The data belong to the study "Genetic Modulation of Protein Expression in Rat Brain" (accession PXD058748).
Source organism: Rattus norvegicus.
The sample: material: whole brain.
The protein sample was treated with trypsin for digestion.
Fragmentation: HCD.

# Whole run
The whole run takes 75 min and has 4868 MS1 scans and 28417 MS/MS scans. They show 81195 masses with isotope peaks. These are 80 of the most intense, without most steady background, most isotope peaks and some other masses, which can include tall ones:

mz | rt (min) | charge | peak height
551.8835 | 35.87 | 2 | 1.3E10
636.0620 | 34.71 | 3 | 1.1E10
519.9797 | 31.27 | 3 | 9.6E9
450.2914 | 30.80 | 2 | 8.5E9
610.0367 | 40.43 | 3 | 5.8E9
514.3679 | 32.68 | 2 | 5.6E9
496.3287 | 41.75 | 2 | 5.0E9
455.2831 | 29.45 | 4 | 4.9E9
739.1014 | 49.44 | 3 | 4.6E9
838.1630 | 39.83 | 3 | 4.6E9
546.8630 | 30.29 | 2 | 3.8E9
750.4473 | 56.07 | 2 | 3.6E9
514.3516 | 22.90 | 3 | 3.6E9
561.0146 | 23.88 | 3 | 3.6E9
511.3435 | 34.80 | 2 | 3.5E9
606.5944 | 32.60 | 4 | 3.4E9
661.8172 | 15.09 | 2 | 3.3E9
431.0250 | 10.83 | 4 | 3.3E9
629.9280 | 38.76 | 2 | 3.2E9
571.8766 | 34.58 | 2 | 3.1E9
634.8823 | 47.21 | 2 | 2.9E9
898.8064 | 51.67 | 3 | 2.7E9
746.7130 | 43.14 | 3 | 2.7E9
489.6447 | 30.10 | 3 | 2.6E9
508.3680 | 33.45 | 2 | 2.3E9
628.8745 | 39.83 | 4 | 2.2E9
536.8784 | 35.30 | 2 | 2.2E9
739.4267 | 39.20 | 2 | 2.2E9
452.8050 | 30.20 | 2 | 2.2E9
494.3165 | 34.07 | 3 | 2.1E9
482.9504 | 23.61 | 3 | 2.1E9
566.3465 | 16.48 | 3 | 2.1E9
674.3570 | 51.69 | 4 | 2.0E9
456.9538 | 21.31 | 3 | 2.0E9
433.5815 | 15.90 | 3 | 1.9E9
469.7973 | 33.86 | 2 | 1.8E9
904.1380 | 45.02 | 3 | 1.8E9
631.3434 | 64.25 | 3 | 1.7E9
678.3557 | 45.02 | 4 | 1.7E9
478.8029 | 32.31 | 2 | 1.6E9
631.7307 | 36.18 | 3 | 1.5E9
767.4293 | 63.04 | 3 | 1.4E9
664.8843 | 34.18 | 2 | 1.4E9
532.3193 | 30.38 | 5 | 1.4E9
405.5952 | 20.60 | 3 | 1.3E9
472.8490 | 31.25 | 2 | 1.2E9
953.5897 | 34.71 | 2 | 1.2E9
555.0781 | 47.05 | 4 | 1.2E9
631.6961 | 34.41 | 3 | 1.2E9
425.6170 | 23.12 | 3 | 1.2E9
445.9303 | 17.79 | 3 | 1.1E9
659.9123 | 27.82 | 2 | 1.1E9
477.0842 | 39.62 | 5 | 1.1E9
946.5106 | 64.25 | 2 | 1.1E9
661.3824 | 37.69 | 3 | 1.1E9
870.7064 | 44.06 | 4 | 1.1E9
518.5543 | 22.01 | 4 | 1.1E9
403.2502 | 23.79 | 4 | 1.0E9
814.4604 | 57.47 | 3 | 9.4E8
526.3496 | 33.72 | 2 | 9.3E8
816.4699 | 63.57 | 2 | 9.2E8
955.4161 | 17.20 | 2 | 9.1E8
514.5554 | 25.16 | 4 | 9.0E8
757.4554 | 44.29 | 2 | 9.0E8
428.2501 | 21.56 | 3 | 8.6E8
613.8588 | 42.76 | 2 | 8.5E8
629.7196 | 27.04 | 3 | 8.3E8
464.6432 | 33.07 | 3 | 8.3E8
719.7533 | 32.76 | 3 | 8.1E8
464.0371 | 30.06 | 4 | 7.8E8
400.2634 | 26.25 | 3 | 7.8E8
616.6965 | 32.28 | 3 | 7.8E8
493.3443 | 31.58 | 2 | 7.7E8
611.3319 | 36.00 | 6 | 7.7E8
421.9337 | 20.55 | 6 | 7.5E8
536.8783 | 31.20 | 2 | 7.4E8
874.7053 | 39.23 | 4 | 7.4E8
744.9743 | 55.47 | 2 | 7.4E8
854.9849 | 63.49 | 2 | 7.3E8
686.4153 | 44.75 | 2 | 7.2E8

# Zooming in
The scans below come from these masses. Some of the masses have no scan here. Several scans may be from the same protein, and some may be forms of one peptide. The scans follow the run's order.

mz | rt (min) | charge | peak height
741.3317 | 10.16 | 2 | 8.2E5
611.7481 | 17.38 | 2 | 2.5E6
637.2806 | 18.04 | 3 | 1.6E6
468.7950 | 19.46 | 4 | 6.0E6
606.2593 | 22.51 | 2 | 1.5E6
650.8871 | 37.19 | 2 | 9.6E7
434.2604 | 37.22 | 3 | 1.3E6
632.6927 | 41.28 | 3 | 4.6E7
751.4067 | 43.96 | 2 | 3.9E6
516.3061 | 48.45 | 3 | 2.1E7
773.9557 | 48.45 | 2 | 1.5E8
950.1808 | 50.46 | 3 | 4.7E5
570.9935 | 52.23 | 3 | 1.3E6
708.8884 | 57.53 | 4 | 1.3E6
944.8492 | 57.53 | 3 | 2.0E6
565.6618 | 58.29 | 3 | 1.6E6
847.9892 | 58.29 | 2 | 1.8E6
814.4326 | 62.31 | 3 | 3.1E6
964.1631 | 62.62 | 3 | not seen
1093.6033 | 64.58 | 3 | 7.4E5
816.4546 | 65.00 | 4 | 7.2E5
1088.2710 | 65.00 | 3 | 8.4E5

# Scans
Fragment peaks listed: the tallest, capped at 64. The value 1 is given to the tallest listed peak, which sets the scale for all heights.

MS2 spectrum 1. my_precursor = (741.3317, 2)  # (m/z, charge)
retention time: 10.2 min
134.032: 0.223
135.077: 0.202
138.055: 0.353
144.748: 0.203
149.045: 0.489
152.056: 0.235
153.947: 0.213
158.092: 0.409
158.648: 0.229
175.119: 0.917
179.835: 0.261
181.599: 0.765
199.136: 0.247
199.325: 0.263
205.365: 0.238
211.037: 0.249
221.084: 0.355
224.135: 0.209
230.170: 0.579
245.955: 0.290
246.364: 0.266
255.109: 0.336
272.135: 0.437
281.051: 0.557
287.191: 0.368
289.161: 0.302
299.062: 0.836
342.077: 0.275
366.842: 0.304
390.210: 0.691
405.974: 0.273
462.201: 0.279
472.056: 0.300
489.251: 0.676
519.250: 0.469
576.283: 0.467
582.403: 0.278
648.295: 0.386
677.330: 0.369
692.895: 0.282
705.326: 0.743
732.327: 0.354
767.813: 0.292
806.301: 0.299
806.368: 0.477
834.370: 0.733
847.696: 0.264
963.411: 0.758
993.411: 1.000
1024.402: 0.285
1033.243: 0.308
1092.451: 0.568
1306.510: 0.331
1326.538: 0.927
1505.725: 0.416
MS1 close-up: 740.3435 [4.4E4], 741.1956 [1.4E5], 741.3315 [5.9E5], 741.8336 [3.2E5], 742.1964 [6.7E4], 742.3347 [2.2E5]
Top candidate: [TMT6plex]-GSDSEEEETNR - 99%
Marked peaks:
- 158.092: y1-NH3
- 175.119: y1
- 230.170: tag ion
- 272.135: y2-NH3
- 287.191: b1
- 289.161: y2
- 390.210: y3
- 489.251: b3
- 519.250: y4
- 576.283: b4
- 648.295: y5
- 677.330: a5
- 705.326: b5
- 732.327: parent-H2O 2+
- 806.368: a6
- 834.370: b6
- 963.411: b7
- 993.411: y8
- 1092.451: b8

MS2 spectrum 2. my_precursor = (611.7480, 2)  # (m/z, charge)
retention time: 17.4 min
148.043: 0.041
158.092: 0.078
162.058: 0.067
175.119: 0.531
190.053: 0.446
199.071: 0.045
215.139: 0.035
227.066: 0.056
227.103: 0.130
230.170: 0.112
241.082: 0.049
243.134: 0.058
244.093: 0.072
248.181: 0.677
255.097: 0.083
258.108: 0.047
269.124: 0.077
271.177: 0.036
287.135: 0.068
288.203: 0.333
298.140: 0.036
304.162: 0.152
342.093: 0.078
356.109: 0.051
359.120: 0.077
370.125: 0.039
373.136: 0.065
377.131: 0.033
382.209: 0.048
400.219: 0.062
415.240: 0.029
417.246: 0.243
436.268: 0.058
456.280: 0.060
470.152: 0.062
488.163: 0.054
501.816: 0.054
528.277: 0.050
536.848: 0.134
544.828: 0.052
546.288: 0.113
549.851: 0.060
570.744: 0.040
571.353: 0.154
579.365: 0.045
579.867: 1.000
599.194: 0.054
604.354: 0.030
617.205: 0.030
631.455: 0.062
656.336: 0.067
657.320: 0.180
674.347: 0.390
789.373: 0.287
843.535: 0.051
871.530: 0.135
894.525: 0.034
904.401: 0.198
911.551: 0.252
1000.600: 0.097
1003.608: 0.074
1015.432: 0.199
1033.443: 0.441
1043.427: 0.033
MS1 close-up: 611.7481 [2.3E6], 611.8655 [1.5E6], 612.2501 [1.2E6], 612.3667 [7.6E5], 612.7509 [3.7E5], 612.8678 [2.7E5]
Top candidate: [Acetyl]-M[Oxidation]EDDQELER - 99%
Marked peaks:
- 158.092: y1-NH3
- 162.058: a1
- 175.119: y1
- 190.053: b1
- 215.139: EL-CO internal
- 243.134: EL internal
- 244.093: DQ internal
- 255.097: b2-CH4SO
- 258.108: QE internal
- 287.135: y2-NH3
- 304.162: y2
- 359.120: DDQ internal
- 370.125: b3-CH4SO
- 373.136: DQE internal
- 400.219: y3-NH3
- 417.246: y3
- 488.163: EDDQ internal
- 528.277: y4-H2O
- 546.288: y4
- 656.336: y5-H2O
- 657.320: y5-NH3
- 674.347: y5
- 789.373: y6
- 904.401: y7
- 1015.432: y8-H2O
- 1033.443: y8

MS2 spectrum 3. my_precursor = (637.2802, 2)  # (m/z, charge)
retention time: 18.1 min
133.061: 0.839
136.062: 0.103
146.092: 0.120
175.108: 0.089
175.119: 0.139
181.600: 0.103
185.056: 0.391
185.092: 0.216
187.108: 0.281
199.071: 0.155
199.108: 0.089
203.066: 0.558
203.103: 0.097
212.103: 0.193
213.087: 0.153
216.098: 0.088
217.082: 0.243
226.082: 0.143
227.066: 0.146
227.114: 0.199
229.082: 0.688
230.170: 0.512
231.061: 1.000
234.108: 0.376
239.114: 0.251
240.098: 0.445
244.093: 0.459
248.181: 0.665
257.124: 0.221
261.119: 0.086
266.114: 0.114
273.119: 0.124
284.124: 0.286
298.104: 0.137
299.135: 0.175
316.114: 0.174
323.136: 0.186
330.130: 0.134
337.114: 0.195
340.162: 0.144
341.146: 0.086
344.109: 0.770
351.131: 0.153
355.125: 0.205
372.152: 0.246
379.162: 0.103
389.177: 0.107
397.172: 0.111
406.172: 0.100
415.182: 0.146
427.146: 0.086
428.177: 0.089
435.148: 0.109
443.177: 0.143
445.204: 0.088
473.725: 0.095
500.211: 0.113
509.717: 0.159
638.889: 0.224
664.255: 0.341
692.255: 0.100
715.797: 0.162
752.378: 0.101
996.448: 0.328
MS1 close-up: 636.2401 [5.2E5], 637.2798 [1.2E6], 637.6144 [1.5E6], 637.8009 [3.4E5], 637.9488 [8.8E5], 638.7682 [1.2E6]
Top candidate: none found

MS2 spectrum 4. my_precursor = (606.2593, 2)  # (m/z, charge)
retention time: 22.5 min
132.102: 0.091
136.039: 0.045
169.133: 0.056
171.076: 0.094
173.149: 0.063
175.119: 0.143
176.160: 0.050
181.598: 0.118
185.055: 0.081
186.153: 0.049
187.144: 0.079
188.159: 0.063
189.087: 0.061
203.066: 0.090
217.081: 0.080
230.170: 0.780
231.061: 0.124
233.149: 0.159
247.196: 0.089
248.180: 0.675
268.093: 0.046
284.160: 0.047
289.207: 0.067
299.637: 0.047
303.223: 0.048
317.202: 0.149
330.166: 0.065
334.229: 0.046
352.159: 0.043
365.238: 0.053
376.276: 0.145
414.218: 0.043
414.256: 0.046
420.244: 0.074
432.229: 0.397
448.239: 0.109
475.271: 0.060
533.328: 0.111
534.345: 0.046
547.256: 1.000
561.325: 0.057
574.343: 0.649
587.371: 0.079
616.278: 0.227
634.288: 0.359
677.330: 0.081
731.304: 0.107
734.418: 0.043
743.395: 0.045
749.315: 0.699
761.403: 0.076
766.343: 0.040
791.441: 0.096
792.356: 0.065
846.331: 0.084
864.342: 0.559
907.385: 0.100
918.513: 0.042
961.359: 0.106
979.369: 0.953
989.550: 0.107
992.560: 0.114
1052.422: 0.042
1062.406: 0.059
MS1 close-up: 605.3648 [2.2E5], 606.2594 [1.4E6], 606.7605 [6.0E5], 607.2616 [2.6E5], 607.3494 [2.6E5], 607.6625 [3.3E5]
Top candidate: [TMT6plex]-SDDSDDDTL - 99%
Marked peaks:
- 132.102: y1
- 185.055: DS-H2O internal
- 189.087: DT-CO internal
- 203.066: DS internal
- 217.081: DT internal
- 230.170: tag ion
- 231.061: DD internal
- 233.149: y2
- 289.207: a1
- 317.202: b1
- 330.166: y3-H2O
- 414.218: b2-H2O
- 432.229: b2
- 547.256: b3
- 616.278: b4-H2O
- 634.288: b4
- 731.304: b5-H2O
- 749.315: b5
- 846.331: b6-H2O
- 864.342: b6
- 961.359: b7-H2O
- 979.369: b7
- 1062.406: b8-H2O

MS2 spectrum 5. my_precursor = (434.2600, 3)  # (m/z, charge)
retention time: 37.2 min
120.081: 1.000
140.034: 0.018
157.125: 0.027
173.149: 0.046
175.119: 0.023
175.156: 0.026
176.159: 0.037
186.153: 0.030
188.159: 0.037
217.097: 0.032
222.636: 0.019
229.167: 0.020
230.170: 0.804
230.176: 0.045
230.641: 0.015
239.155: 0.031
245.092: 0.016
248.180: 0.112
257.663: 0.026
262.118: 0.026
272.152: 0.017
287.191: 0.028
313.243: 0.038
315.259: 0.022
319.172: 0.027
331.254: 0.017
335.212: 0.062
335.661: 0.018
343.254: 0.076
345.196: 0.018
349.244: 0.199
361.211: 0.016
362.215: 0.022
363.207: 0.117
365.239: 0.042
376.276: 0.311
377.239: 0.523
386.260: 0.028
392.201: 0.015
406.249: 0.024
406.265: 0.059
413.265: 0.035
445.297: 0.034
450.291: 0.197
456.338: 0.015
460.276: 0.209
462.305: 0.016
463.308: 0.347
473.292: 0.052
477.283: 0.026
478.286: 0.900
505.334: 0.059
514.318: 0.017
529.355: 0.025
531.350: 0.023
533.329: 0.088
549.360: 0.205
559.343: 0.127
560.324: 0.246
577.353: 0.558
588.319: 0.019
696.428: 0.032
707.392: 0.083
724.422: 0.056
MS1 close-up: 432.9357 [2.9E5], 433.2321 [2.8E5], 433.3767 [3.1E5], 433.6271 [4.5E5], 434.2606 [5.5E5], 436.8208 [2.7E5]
Top candidate: [TMT6plex]-FTVFNSK[TMT6plex] - 98%
Marked peaks:
- 120.081: imm F
- 230.170: tag ion
- 262.118: FN internal
- 349.244: a1
- 376.276: y1
- 377.239: b1
- 445.297: y2-H2O
- 450.291: a2
- 460.276: b2-H2O
- 463.308: y2
- 478.286: b2
- 549.360: a3
- 559.343: b3-H2O
- 560.324: y3-NH3
- 577.353: b3
- 696.428: a4
- 707.392: y4-NH3
- 724.422: b4

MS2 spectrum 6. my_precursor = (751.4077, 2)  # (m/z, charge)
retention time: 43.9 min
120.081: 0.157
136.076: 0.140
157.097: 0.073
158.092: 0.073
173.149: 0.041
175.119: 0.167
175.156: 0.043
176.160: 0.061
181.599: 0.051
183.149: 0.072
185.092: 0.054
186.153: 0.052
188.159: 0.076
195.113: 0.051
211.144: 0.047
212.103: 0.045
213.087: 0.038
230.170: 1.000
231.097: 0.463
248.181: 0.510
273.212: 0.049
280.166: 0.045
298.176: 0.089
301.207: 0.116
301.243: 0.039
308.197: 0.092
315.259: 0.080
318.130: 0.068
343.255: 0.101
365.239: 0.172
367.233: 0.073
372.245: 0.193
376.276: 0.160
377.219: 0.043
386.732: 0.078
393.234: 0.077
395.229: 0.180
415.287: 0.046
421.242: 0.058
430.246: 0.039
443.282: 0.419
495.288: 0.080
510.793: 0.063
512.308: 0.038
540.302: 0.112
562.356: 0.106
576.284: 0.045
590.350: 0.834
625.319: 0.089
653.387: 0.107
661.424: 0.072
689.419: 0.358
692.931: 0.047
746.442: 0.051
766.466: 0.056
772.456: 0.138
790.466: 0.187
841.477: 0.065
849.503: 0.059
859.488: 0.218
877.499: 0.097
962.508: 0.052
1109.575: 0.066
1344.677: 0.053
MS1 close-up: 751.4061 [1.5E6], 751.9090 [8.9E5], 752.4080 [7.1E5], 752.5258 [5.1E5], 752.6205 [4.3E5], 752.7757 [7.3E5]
Top candidate: [TMT6plex]-YFILNSSC[Carbamidomethyl]LR - 60%; none of these - 40%
Marked peaks:
- 120.081: imm F
- 136.076: imm Y
- 158.092: y1-NH3
- 175.119: y1
- 230.170: tag ion
- 365.239: a1
- 393.234: b1
- 512.308: a2
- 540.302: b2
- 653.387: b3
- 766.466: b4
- 962.508: y8
- 1109.575: y9

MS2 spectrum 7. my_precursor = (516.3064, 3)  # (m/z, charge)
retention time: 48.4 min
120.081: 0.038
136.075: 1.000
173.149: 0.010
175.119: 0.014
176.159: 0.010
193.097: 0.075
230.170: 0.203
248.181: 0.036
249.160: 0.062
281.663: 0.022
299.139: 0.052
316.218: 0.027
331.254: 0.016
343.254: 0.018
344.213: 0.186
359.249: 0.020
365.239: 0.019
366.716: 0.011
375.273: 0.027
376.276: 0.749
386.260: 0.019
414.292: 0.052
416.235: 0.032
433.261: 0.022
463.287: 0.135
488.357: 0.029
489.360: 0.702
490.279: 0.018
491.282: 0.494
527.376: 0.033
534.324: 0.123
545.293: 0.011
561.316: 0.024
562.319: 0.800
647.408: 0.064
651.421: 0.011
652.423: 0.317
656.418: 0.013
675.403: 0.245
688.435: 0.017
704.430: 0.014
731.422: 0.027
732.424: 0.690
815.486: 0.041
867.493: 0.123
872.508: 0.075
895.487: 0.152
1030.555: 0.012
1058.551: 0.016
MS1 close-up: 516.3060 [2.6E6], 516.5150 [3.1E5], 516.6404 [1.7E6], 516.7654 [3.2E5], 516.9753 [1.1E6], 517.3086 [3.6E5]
Top candidate: [TMT6plex]-NFAIGYYLK[TMT6plex] - 99%
Marked peaks:
- 120.081: imm F
- 136.075: imm Y
- 230.170: tag ion
- 316.218: a1
- 344.213: b1
- 359.249: y1-NH3
- 376.276: y1
- 463.287: a2
- 489.360: y2
- 491.282: b2
- 534.324: a3
- 545.293: b3-NH3
- 562.319: b3
- 647.408: a4
- 652.423: y3
- 675.403: b4
- 704.430: a5
- 732.424: b5
- 815.486: y4
- 867.493: a6
- 872.508: y5
- 895.487: b6
- 1030.555: a7
- 1058.551: b7

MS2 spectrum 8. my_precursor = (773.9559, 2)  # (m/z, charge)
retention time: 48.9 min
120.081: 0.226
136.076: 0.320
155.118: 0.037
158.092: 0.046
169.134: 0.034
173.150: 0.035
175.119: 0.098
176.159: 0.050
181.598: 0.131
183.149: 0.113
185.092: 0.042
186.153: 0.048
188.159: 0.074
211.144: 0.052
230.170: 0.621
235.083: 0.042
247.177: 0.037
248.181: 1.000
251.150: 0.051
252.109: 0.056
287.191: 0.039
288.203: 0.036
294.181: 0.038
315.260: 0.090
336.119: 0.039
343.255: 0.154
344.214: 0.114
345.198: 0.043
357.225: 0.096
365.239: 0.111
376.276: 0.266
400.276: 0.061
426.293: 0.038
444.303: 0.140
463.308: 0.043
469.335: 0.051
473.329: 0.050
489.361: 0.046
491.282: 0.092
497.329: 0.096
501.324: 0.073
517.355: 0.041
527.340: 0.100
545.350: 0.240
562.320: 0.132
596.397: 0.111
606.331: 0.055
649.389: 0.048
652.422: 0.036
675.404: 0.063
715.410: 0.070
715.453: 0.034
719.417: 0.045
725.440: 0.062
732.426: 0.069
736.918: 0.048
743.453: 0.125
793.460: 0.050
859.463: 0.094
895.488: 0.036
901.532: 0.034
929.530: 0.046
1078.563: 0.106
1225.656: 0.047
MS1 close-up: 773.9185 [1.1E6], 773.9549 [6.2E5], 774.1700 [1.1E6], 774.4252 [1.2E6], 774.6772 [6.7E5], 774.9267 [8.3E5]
The same neutral mass as scan 7, at another charge. Recurring here: that scan's b2, b3, b4, b5, b6, y1, y2 and y3.
Top candidate: [TMT6plex]-NFAIGYYLK[TMT6plex] - 99%
Marked peaks:
- 120.081: imm F
- 136.076: imm Y
- 230.170: tag ion
- 344.214: b1
- 376.276: y1
- 489.361: y2
- 491.282: b2
- 562.320: b3
- 652.422: y3
- 675.404: b4
- 732.426: b5
- 895.488: b6

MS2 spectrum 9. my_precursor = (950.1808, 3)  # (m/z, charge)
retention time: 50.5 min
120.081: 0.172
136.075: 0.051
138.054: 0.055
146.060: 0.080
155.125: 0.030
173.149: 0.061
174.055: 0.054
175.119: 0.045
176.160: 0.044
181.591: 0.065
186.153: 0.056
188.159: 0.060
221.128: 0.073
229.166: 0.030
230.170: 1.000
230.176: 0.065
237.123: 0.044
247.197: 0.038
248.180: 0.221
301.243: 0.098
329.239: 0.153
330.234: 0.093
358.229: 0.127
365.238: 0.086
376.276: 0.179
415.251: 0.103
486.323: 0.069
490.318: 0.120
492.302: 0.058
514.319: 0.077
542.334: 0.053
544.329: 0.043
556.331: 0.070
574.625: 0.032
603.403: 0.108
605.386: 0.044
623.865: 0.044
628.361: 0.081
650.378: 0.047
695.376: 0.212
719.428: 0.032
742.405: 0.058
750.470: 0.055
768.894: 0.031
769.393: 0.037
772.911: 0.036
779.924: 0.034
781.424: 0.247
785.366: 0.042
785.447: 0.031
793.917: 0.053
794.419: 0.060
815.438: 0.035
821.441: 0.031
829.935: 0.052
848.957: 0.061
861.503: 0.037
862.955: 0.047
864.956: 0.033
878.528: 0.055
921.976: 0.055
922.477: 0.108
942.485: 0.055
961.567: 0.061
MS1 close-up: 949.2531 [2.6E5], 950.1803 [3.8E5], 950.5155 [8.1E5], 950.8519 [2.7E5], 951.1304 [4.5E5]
Top candidate: [TMT6plex]-QGVNNAEK[TMT6plex]FDYVM[Oxidation]QFLNK[TMT6plex] - 99%
Marked peaks:
- 120.081: imm F
- 136.075: imm Y
- 230.170: tag ion
- 330.234: a1
- 358.229: b1
- 376.276: y1
- 415.251: b2
- 486.323: a3
- 490.318: y2
- 514.319: b3
- 603.403: y3
- 628.361: b4
- 650.378: b8 2+
- 742.405: b5
- 750.470: y4
- 772.911: b10-NH3 2+
- 781.424: b10 2+
- 861.503: y5-NH3
- 862.955: b11 2+
- 878.528: y5
- 942.485: b7
- 961.567: y6-CH4SO

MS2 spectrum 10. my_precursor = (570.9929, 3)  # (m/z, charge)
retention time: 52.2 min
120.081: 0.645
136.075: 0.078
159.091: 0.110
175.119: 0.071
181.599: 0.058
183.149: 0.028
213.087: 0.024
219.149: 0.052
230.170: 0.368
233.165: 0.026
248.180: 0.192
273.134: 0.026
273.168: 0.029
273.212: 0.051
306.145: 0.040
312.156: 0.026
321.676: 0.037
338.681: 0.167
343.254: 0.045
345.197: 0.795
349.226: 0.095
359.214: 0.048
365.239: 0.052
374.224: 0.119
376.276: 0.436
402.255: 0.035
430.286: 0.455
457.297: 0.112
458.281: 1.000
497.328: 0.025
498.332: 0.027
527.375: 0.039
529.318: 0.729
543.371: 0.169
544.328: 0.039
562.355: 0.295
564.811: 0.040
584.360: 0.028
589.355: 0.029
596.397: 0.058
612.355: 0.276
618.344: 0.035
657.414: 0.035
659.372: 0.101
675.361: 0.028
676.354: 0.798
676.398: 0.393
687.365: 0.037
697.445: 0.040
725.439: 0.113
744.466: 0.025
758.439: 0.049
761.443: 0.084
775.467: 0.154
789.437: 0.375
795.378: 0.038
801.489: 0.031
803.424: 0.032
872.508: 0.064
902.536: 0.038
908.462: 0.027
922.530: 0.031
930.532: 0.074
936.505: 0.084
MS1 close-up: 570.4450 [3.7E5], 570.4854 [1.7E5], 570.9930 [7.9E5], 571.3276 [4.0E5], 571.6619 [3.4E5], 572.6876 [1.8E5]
Top candidate: [TMT6plex]-EVAM[Oxidation]IFVNWK[TMT6plex] - 99%
Marked peaks:
- 120.081: imm F
- 159.091: imm W
- 230.170: tag ion
- 273.168: y2-NH3 2+
- 359.214: b1
- 376.276: y1
- 430.286: a2
- 458.281: b2
- 529.318: b3
- 562.355: y2
- 612.355: b4-CH4SO
- 659.372: y3-NH3
- 676.354: b4
- 676.398: y3
- 725.439: b5-CH4SO
- 758.439: y4-NH3
- 761.443: a5
- 775.467: y4
- 789.437: b5
- 872.508: b6-CH4SO
- 922.530: y5
- 936.505: b6

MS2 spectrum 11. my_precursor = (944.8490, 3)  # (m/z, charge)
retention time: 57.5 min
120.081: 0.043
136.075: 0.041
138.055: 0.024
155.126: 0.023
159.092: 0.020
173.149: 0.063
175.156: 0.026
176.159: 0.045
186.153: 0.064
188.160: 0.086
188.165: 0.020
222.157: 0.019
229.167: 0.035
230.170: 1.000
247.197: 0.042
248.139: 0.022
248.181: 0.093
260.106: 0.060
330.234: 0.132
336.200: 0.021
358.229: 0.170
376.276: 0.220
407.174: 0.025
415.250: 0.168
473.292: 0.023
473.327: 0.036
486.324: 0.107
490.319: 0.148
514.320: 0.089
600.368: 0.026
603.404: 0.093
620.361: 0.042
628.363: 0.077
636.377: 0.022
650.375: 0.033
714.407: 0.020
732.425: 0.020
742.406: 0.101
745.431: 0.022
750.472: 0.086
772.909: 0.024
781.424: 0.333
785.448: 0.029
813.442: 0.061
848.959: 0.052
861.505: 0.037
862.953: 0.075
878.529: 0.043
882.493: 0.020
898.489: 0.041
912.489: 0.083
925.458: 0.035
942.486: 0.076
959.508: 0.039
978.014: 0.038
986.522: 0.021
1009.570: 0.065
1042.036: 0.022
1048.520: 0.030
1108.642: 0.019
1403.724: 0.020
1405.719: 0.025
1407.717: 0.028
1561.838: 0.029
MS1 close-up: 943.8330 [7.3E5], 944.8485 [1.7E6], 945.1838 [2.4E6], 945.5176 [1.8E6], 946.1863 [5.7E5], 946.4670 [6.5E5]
Relative to scan 9, this peptide measures about 16.00 Da lighter. The peaks in common include scan 9's b8 2+, b10 2+, b11 2+, y1, y2, y3, y4 and y5.
Top candidate: [TMT6plex]-QGVNNAEK[TMT6plex]FDYVMQFLNK[TMT6plex] - 99%
Marked peaks:
- 120.081: imm F
- 136.075: imm Y
- 230.170: tag ion
- 260.106: MQ internal
- 330.234: a1
- 358.229: b1
- 376.276: y1
- 407.174: MQF internal
- 415.250: b2
- 473.292: y2-NH3
- 486.324: a3
- 490.319: y2
- 514.320: b3
- 600.368: a4
- 603.404: y3
- 620.361: K[TMT6plex]FD internal
- 628.363: b4
- 650.375: b8 2+
- 714.407: a5
- 742.406: b5
- 750.472: y4
- 772.909: b10-NH3 2+
- 781.424: b10 2+
- 785.448: a6
- 813.442: b6
- 861.505: y5-NH3
- 862.953: b11 2+
- 878.529: y5
- 912.489: b12 2+
- 925.458: b7-NH3
- 942.486: b7
- 978.014: b13 2+
- 1009.570: y6
- 1042.036: b14 2+
- 1108.642: y7
- 1561.838: b10

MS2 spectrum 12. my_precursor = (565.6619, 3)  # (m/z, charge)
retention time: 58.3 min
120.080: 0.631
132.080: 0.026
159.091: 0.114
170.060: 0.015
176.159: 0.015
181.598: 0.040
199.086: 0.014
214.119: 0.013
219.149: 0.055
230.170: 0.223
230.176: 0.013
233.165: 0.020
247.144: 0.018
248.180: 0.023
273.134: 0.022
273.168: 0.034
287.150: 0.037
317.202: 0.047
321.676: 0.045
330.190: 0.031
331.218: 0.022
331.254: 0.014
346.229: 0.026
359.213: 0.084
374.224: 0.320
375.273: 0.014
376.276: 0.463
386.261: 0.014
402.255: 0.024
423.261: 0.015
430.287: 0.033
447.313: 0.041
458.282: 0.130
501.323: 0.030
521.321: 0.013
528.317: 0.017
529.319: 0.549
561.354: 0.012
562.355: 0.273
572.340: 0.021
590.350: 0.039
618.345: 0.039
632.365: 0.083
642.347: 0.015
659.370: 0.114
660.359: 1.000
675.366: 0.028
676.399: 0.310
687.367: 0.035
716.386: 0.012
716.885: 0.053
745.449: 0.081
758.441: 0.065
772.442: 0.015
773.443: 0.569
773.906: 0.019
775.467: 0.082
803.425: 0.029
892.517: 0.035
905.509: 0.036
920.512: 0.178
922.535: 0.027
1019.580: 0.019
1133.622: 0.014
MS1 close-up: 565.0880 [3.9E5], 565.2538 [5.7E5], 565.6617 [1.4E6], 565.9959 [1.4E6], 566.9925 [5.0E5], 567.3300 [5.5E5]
Against scan 10, the neutral mass is about 15.99 Da lighter. The peaks in common include that scan's b1, b2, b3, y1, y2, y3, y4 and y5. Shifted by that mass: scan 10's b4 to 660.359, b5 to 773.443, b6 to 920.512.
Top candidate: [TMT6plex]-EVAMIFVNWK[TMT6plex] - 99%
Marked peaks:
- 120.080: imm F
- 159.091: imm W
- 214.119: VN internal
- 219.149: FV-CO internal
- 230.170: tag ion
- 247.144: FV internal
- 273.168: y2-NH3 2+
- 330.190: y3-NH3 2+
- 331.218: a1
- 359.213: b1
- 376.276: y1
- 430.287: a2
- 458.282: b2
- 501.323: a3
- 529.319: b3
- 562.355: y2
- 632.365: a4
- 642.347: b4-H2O
- 659.370: y3-NH3
- 660.359: b4
- 676.399: y3
- 745.449: a5
- 758.441: y4-NH3
- 773.443: b5
- 775.467: y4
- 892.517: a6
- 905.509: y5-NH3
- 920.512: b6
- 922.535: y5
- 1019.580: b7
- 1133.622: b8

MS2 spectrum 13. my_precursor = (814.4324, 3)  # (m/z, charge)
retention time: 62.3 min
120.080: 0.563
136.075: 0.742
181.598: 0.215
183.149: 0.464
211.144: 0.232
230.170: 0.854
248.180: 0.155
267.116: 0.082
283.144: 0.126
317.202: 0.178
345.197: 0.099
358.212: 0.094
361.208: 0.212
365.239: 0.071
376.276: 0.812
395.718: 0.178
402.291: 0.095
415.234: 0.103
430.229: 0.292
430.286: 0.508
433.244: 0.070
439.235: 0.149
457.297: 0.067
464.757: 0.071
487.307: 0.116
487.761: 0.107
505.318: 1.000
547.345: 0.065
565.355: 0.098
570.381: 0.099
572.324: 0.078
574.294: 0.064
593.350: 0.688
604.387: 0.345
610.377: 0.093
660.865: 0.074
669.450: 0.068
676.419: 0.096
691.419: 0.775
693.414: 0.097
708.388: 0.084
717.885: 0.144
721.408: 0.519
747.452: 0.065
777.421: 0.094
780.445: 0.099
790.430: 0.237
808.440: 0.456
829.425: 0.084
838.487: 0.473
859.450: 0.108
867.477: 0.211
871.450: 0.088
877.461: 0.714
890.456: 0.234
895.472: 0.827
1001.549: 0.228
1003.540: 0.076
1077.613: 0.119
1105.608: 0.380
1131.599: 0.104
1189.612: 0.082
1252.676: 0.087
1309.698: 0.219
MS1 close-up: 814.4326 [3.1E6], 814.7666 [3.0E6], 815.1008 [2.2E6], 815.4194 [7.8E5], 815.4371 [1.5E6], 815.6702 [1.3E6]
Top candidate: [TMT6plex]-SLYQSSPLFGMYFSVEK[TMT6plex] - 60%; [TMT6plex]-SIYQSSPLFGMYFSVEK[TMT6plex] - 40%
The I/L forms fit the peaks equally well.
Marked peaks for the leading candidate:
- 120.080: imm F
- 136.075: imm Y
- 183.149: PL-CO internal
- 211.144: PL internal
- 230.170: tag ion
- 317.202: b1
- 358.212: PLF internal
- 376.276: y1
- 402.291: a2
- 415.234: PLFG internal
- 430.286: b2
- 487.307: y2-H2O
- 505.318: y2
- 565.355: a3
- 593.350: b3
- 604.387: y3
- 691.419: y4
- 693.414: a4
- 721.408: b4
- 780.445: a5
- 790.430: b5-H2O
- 808.440: b5
- 838.487: y5
- 867.477: a6
- 877.461: b6-H2O
- 895.472: b6
- 1001.549: y6
- 1077.613: a8
- 1105.608: b8
- 1189.612: y8
- 1252.676: b9
- 1309.698: b10

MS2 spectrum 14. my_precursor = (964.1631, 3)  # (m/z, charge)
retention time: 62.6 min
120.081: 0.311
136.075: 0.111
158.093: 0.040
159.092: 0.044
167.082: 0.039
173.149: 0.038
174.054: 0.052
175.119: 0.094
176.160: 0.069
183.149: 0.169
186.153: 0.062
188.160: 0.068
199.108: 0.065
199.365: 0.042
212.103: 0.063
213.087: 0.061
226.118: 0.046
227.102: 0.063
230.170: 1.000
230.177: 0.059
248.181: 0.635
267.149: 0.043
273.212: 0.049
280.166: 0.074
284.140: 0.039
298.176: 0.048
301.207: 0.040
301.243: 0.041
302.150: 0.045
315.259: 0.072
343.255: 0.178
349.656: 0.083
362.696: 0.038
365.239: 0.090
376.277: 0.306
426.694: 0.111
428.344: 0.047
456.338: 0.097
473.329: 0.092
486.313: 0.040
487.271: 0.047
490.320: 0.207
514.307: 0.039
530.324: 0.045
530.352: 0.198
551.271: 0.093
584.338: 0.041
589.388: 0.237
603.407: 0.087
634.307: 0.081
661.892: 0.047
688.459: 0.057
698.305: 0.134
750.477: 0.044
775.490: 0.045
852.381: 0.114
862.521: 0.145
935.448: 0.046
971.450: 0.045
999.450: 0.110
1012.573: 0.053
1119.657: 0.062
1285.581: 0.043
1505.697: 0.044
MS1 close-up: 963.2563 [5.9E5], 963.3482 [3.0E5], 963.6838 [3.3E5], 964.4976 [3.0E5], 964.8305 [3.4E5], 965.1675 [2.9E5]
Top candidate: [TMT6plex]-SSM[Oxidation]M[Oxidation]PGFFSDVNPLSAVSSVVNK[TMT6plex] - 99%
Marked peaks:
- 120.081: imm F
- 230.170: tag ion
- 280.166: PLS-H2O internal
- 298.176: PLS internal
- 302.150: PGF internal
- 376.277: y1
- 487.271: b3-CH4SO
- 490.320: y2
- 551.271: b3
- 589.388: y3
- 634.307: b4-CH4SO
- 688.459: y4
- 698.305: b4
- 775.490: y5
- 852.381: b6
- 862.521: y6
- 935.448: b7-CH4SO
- 971.450: a7
- 999.450: b7
- 1119.657: y9

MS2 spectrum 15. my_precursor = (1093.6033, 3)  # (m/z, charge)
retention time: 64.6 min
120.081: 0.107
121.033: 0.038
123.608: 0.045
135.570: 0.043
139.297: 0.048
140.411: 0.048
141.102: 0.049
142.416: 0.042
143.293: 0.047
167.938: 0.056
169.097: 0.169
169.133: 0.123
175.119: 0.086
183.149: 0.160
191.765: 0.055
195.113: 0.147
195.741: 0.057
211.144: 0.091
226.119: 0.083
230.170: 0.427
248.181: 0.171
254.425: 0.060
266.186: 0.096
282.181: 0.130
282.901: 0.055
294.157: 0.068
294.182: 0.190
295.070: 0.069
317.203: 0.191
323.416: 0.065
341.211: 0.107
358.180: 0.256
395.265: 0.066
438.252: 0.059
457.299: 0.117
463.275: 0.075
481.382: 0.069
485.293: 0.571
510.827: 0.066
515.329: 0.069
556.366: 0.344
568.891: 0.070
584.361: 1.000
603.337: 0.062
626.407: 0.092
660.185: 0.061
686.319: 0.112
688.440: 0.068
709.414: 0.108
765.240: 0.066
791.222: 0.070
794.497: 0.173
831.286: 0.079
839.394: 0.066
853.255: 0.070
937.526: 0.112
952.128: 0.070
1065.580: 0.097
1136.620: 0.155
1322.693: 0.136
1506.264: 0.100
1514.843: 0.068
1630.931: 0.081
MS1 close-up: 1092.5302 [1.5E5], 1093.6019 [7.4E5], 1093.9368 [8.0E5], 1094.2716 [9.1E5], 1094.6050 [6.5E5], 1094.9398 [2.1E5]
Top candidate: [TMT6plex]-SPAVPIM[Oxidation]VNDPPVPALLWAQEVGHVLAGR - 90%
Marked peaks:
- 175.119: y1
- 230.170: tag ion
- 282.181: PAL internal
- 294.157: VGH internal
- 294.182: PPV internal
- 317.203: b1
- 358.180: PIM[Oxidation] internal
- 395.265: PALL internal
- 457.299: a3
- 485.293: b3
- 515.329: y5
- 556.366: a4
- 584.361: b4
- 686.319: PIM[Oxidation]VND internal
- 709.414: y7
- 794.497: b6
- 937.526: y9
- 1065.580: y10
- 1136.620: y11
- 1322.693: y12

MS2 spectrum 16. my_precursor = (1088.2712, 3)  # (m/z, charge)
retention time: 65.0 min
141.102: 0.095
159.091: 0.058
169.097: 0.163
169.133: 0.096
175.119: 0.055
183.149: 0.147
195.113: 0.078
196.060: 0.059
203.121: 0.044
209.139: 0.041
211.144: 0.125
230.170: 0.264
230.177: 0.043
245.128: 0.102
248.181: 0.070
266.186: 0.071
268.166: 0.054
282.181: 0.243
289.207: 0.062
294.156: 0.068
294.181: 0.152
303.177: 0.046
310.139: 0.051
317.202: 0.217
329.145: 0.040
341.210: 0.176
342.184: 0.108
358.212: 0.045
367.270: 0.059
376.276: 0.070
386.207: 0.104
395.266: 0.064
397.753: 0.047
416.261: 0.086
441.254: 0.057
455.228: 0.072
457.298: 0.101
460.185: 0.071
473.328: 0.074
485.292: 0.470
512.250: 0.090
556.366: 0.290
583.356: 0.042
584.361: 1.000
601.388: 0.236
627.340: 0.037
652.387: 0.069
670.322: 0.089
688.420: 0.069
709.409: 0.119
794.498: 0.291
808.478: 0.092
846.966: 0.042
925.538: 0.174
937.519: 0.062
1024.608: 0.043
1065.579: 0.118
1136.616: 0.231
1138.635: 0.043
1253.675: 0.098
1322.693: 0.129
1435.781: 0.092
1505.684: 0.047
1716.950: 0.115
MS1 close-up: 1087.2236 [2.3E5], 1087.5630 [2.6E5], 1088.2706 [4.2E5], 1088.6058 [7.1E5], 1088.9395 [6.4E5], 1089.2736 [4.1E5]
Compared with scan 15, the neutral mass is about 16.00 Da lighter. Shared peaks include scan 15's b4, b6, y1, y7, y9, y10, y11 and y12.
Top candidate: [TMT6plex]-SPAVPIMVNDPPVPALLWAQEVGHVLAGR - 99%
Marked peaks:
- 141.102: PA-CO internal
- 159.091: imm W
- 169.097: PA internal
- 175.119: y1
- 183.149: PI-CO internal
- 195.113: PP internal
- 211.144: PI internal
- 230.170: tag ion
- 268.166: PAV internal
- 282.181: PAL internal
- 289.207: a1
- 294.156: VGH internal
- 294.181: PPV internal
- 303.177: y3
- 310.139: DPP internal
- 317.202: b1
- 329.145: VND internal
- 342.184: PIM internal
- 395.266: PALL internal
- 416.261: y4
- 441.254: VPIM internal
- 457.298: a3
- 460.185: MVND internal
- 485.292: b3
- 556.366: a4
- 584.361: b4
- 652.387: y6
- 670.322: PIMVND internal
- 709.409: y7
- 794.498: b6
- 808.478: y8
- 925.538: b7
- 937.519: y9
- 1024.608: b8
- 1065.579: y10
- 1136.616: y11
- 1253.675: b10
- 1322.693: y12
- 1435.781: y13
- 1716.950: y16

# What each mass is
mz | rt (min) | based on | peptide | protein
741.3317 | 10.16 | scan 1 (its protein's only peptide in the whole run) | [TMT6plex]-GSDSEEEETNR | Sec63 (rests on one peptide)
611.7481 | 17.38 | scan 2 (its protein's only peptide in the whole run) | [Acetyl]-M[Oxidation]EDDQELER | Polr1d (rests on one peptide)
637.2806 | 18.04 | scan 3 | unknown | -
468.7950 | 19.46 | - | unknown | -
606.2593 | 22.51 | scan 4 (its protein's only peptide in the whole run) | [TMT6plex]-SDDSDDDTL | Slc35a5 (rests on one peptide)
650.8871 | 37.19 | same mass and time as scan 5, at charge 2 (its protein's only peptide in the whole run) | [TMT6plex]-FTVFNSK[TMT6plex] | Emb (rests on one peptide)
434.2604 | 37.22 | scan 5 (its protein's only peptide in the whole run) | [TMT6plex]-FTVFNSK[TMT6plex] | Emb (rests on one peptide)
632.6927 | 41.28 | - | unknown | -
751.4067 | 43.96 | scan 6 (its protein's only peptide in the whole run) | [TMT6plex]-YFILNSSC[Carbamidomethyl]LR (uncertain) | Arap1, if the peptide is right (rests on one peptide)
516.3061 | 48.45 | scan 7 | [TMT6plex]-NFAIGYYLK[TMT6plex] | Gls
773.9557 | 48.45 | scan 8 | [TMT6plex]-NFAIGYYLK[TMT6plex] | Gls
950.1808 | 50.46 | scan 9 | [TMT6plex]-QGVNNAEK[TMT6plex]FDYVM[Oxidation]QFLNK[TMT6plex] | Gls
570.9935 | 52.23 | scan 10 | [TMT6plex]-EVAM[Oxidation]IFVNWK[TMT6plex] | Itsn1
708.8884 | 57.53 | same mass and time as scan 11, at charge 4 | [TMT6plex]-QGVNNAEK[TMT6plex]FDYVMQFLNK[TMT6plex] | Gls
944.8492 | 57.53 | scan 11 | [TMT6plex]-QGVNNAEK[TMT6plex]FDYVMQFLNK[TMT6plex] | Gls
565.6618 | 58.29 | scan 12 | [TMT6plex]-EVAMIFVNWK[TMT6plex] | Itsn1
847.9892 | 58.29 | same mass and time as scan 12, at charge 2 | [TMT6plex]-EVAMIFVNWK[TMT6plex] | Itsn1
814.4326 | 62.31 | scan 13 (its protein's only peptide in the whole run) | [TMT6plex]-SLYQSSPLFGMYFSVEK[TMT6plex] (I or L uncertain) | Mtarc2 (rests on one peptide)
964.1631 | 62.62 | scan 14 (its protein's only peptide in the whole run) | [TMT6plex]-SSM[Oxidation]M[Oxidation]PGFFSDVNPLSAVSSVVNK[TMT6plex] | Pclo (rests on one peptide)
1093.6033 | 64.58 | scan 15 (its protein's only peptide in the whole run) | [TMT6plex]-SPAVPIM[Oxidation]VNDPPVPALLWAQEVGHVLAGR | Bscl2 (rests on one peptide)
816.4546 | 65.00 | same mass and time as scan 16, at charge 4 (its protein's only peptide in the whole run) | [TMT6plex]-SPAVPIMVNDPPVPALLWAQEVGHVLAGR | Bscl2 (rests on one peptide)
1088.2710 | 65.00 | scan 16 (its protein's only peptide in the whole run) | [TMT6plex]-SPAVPIMVNDPPVPALLWAQEVGHVLAGR | Bscl2 (rests on one peptide)

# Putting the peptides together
- Scans 7, 8, 9 and 11: 2 peptides of Glutaminase kidney isoform, mitochondrial (Gls, P13264). These scans cover residues 352-369 and 393-401 of its 674 residues.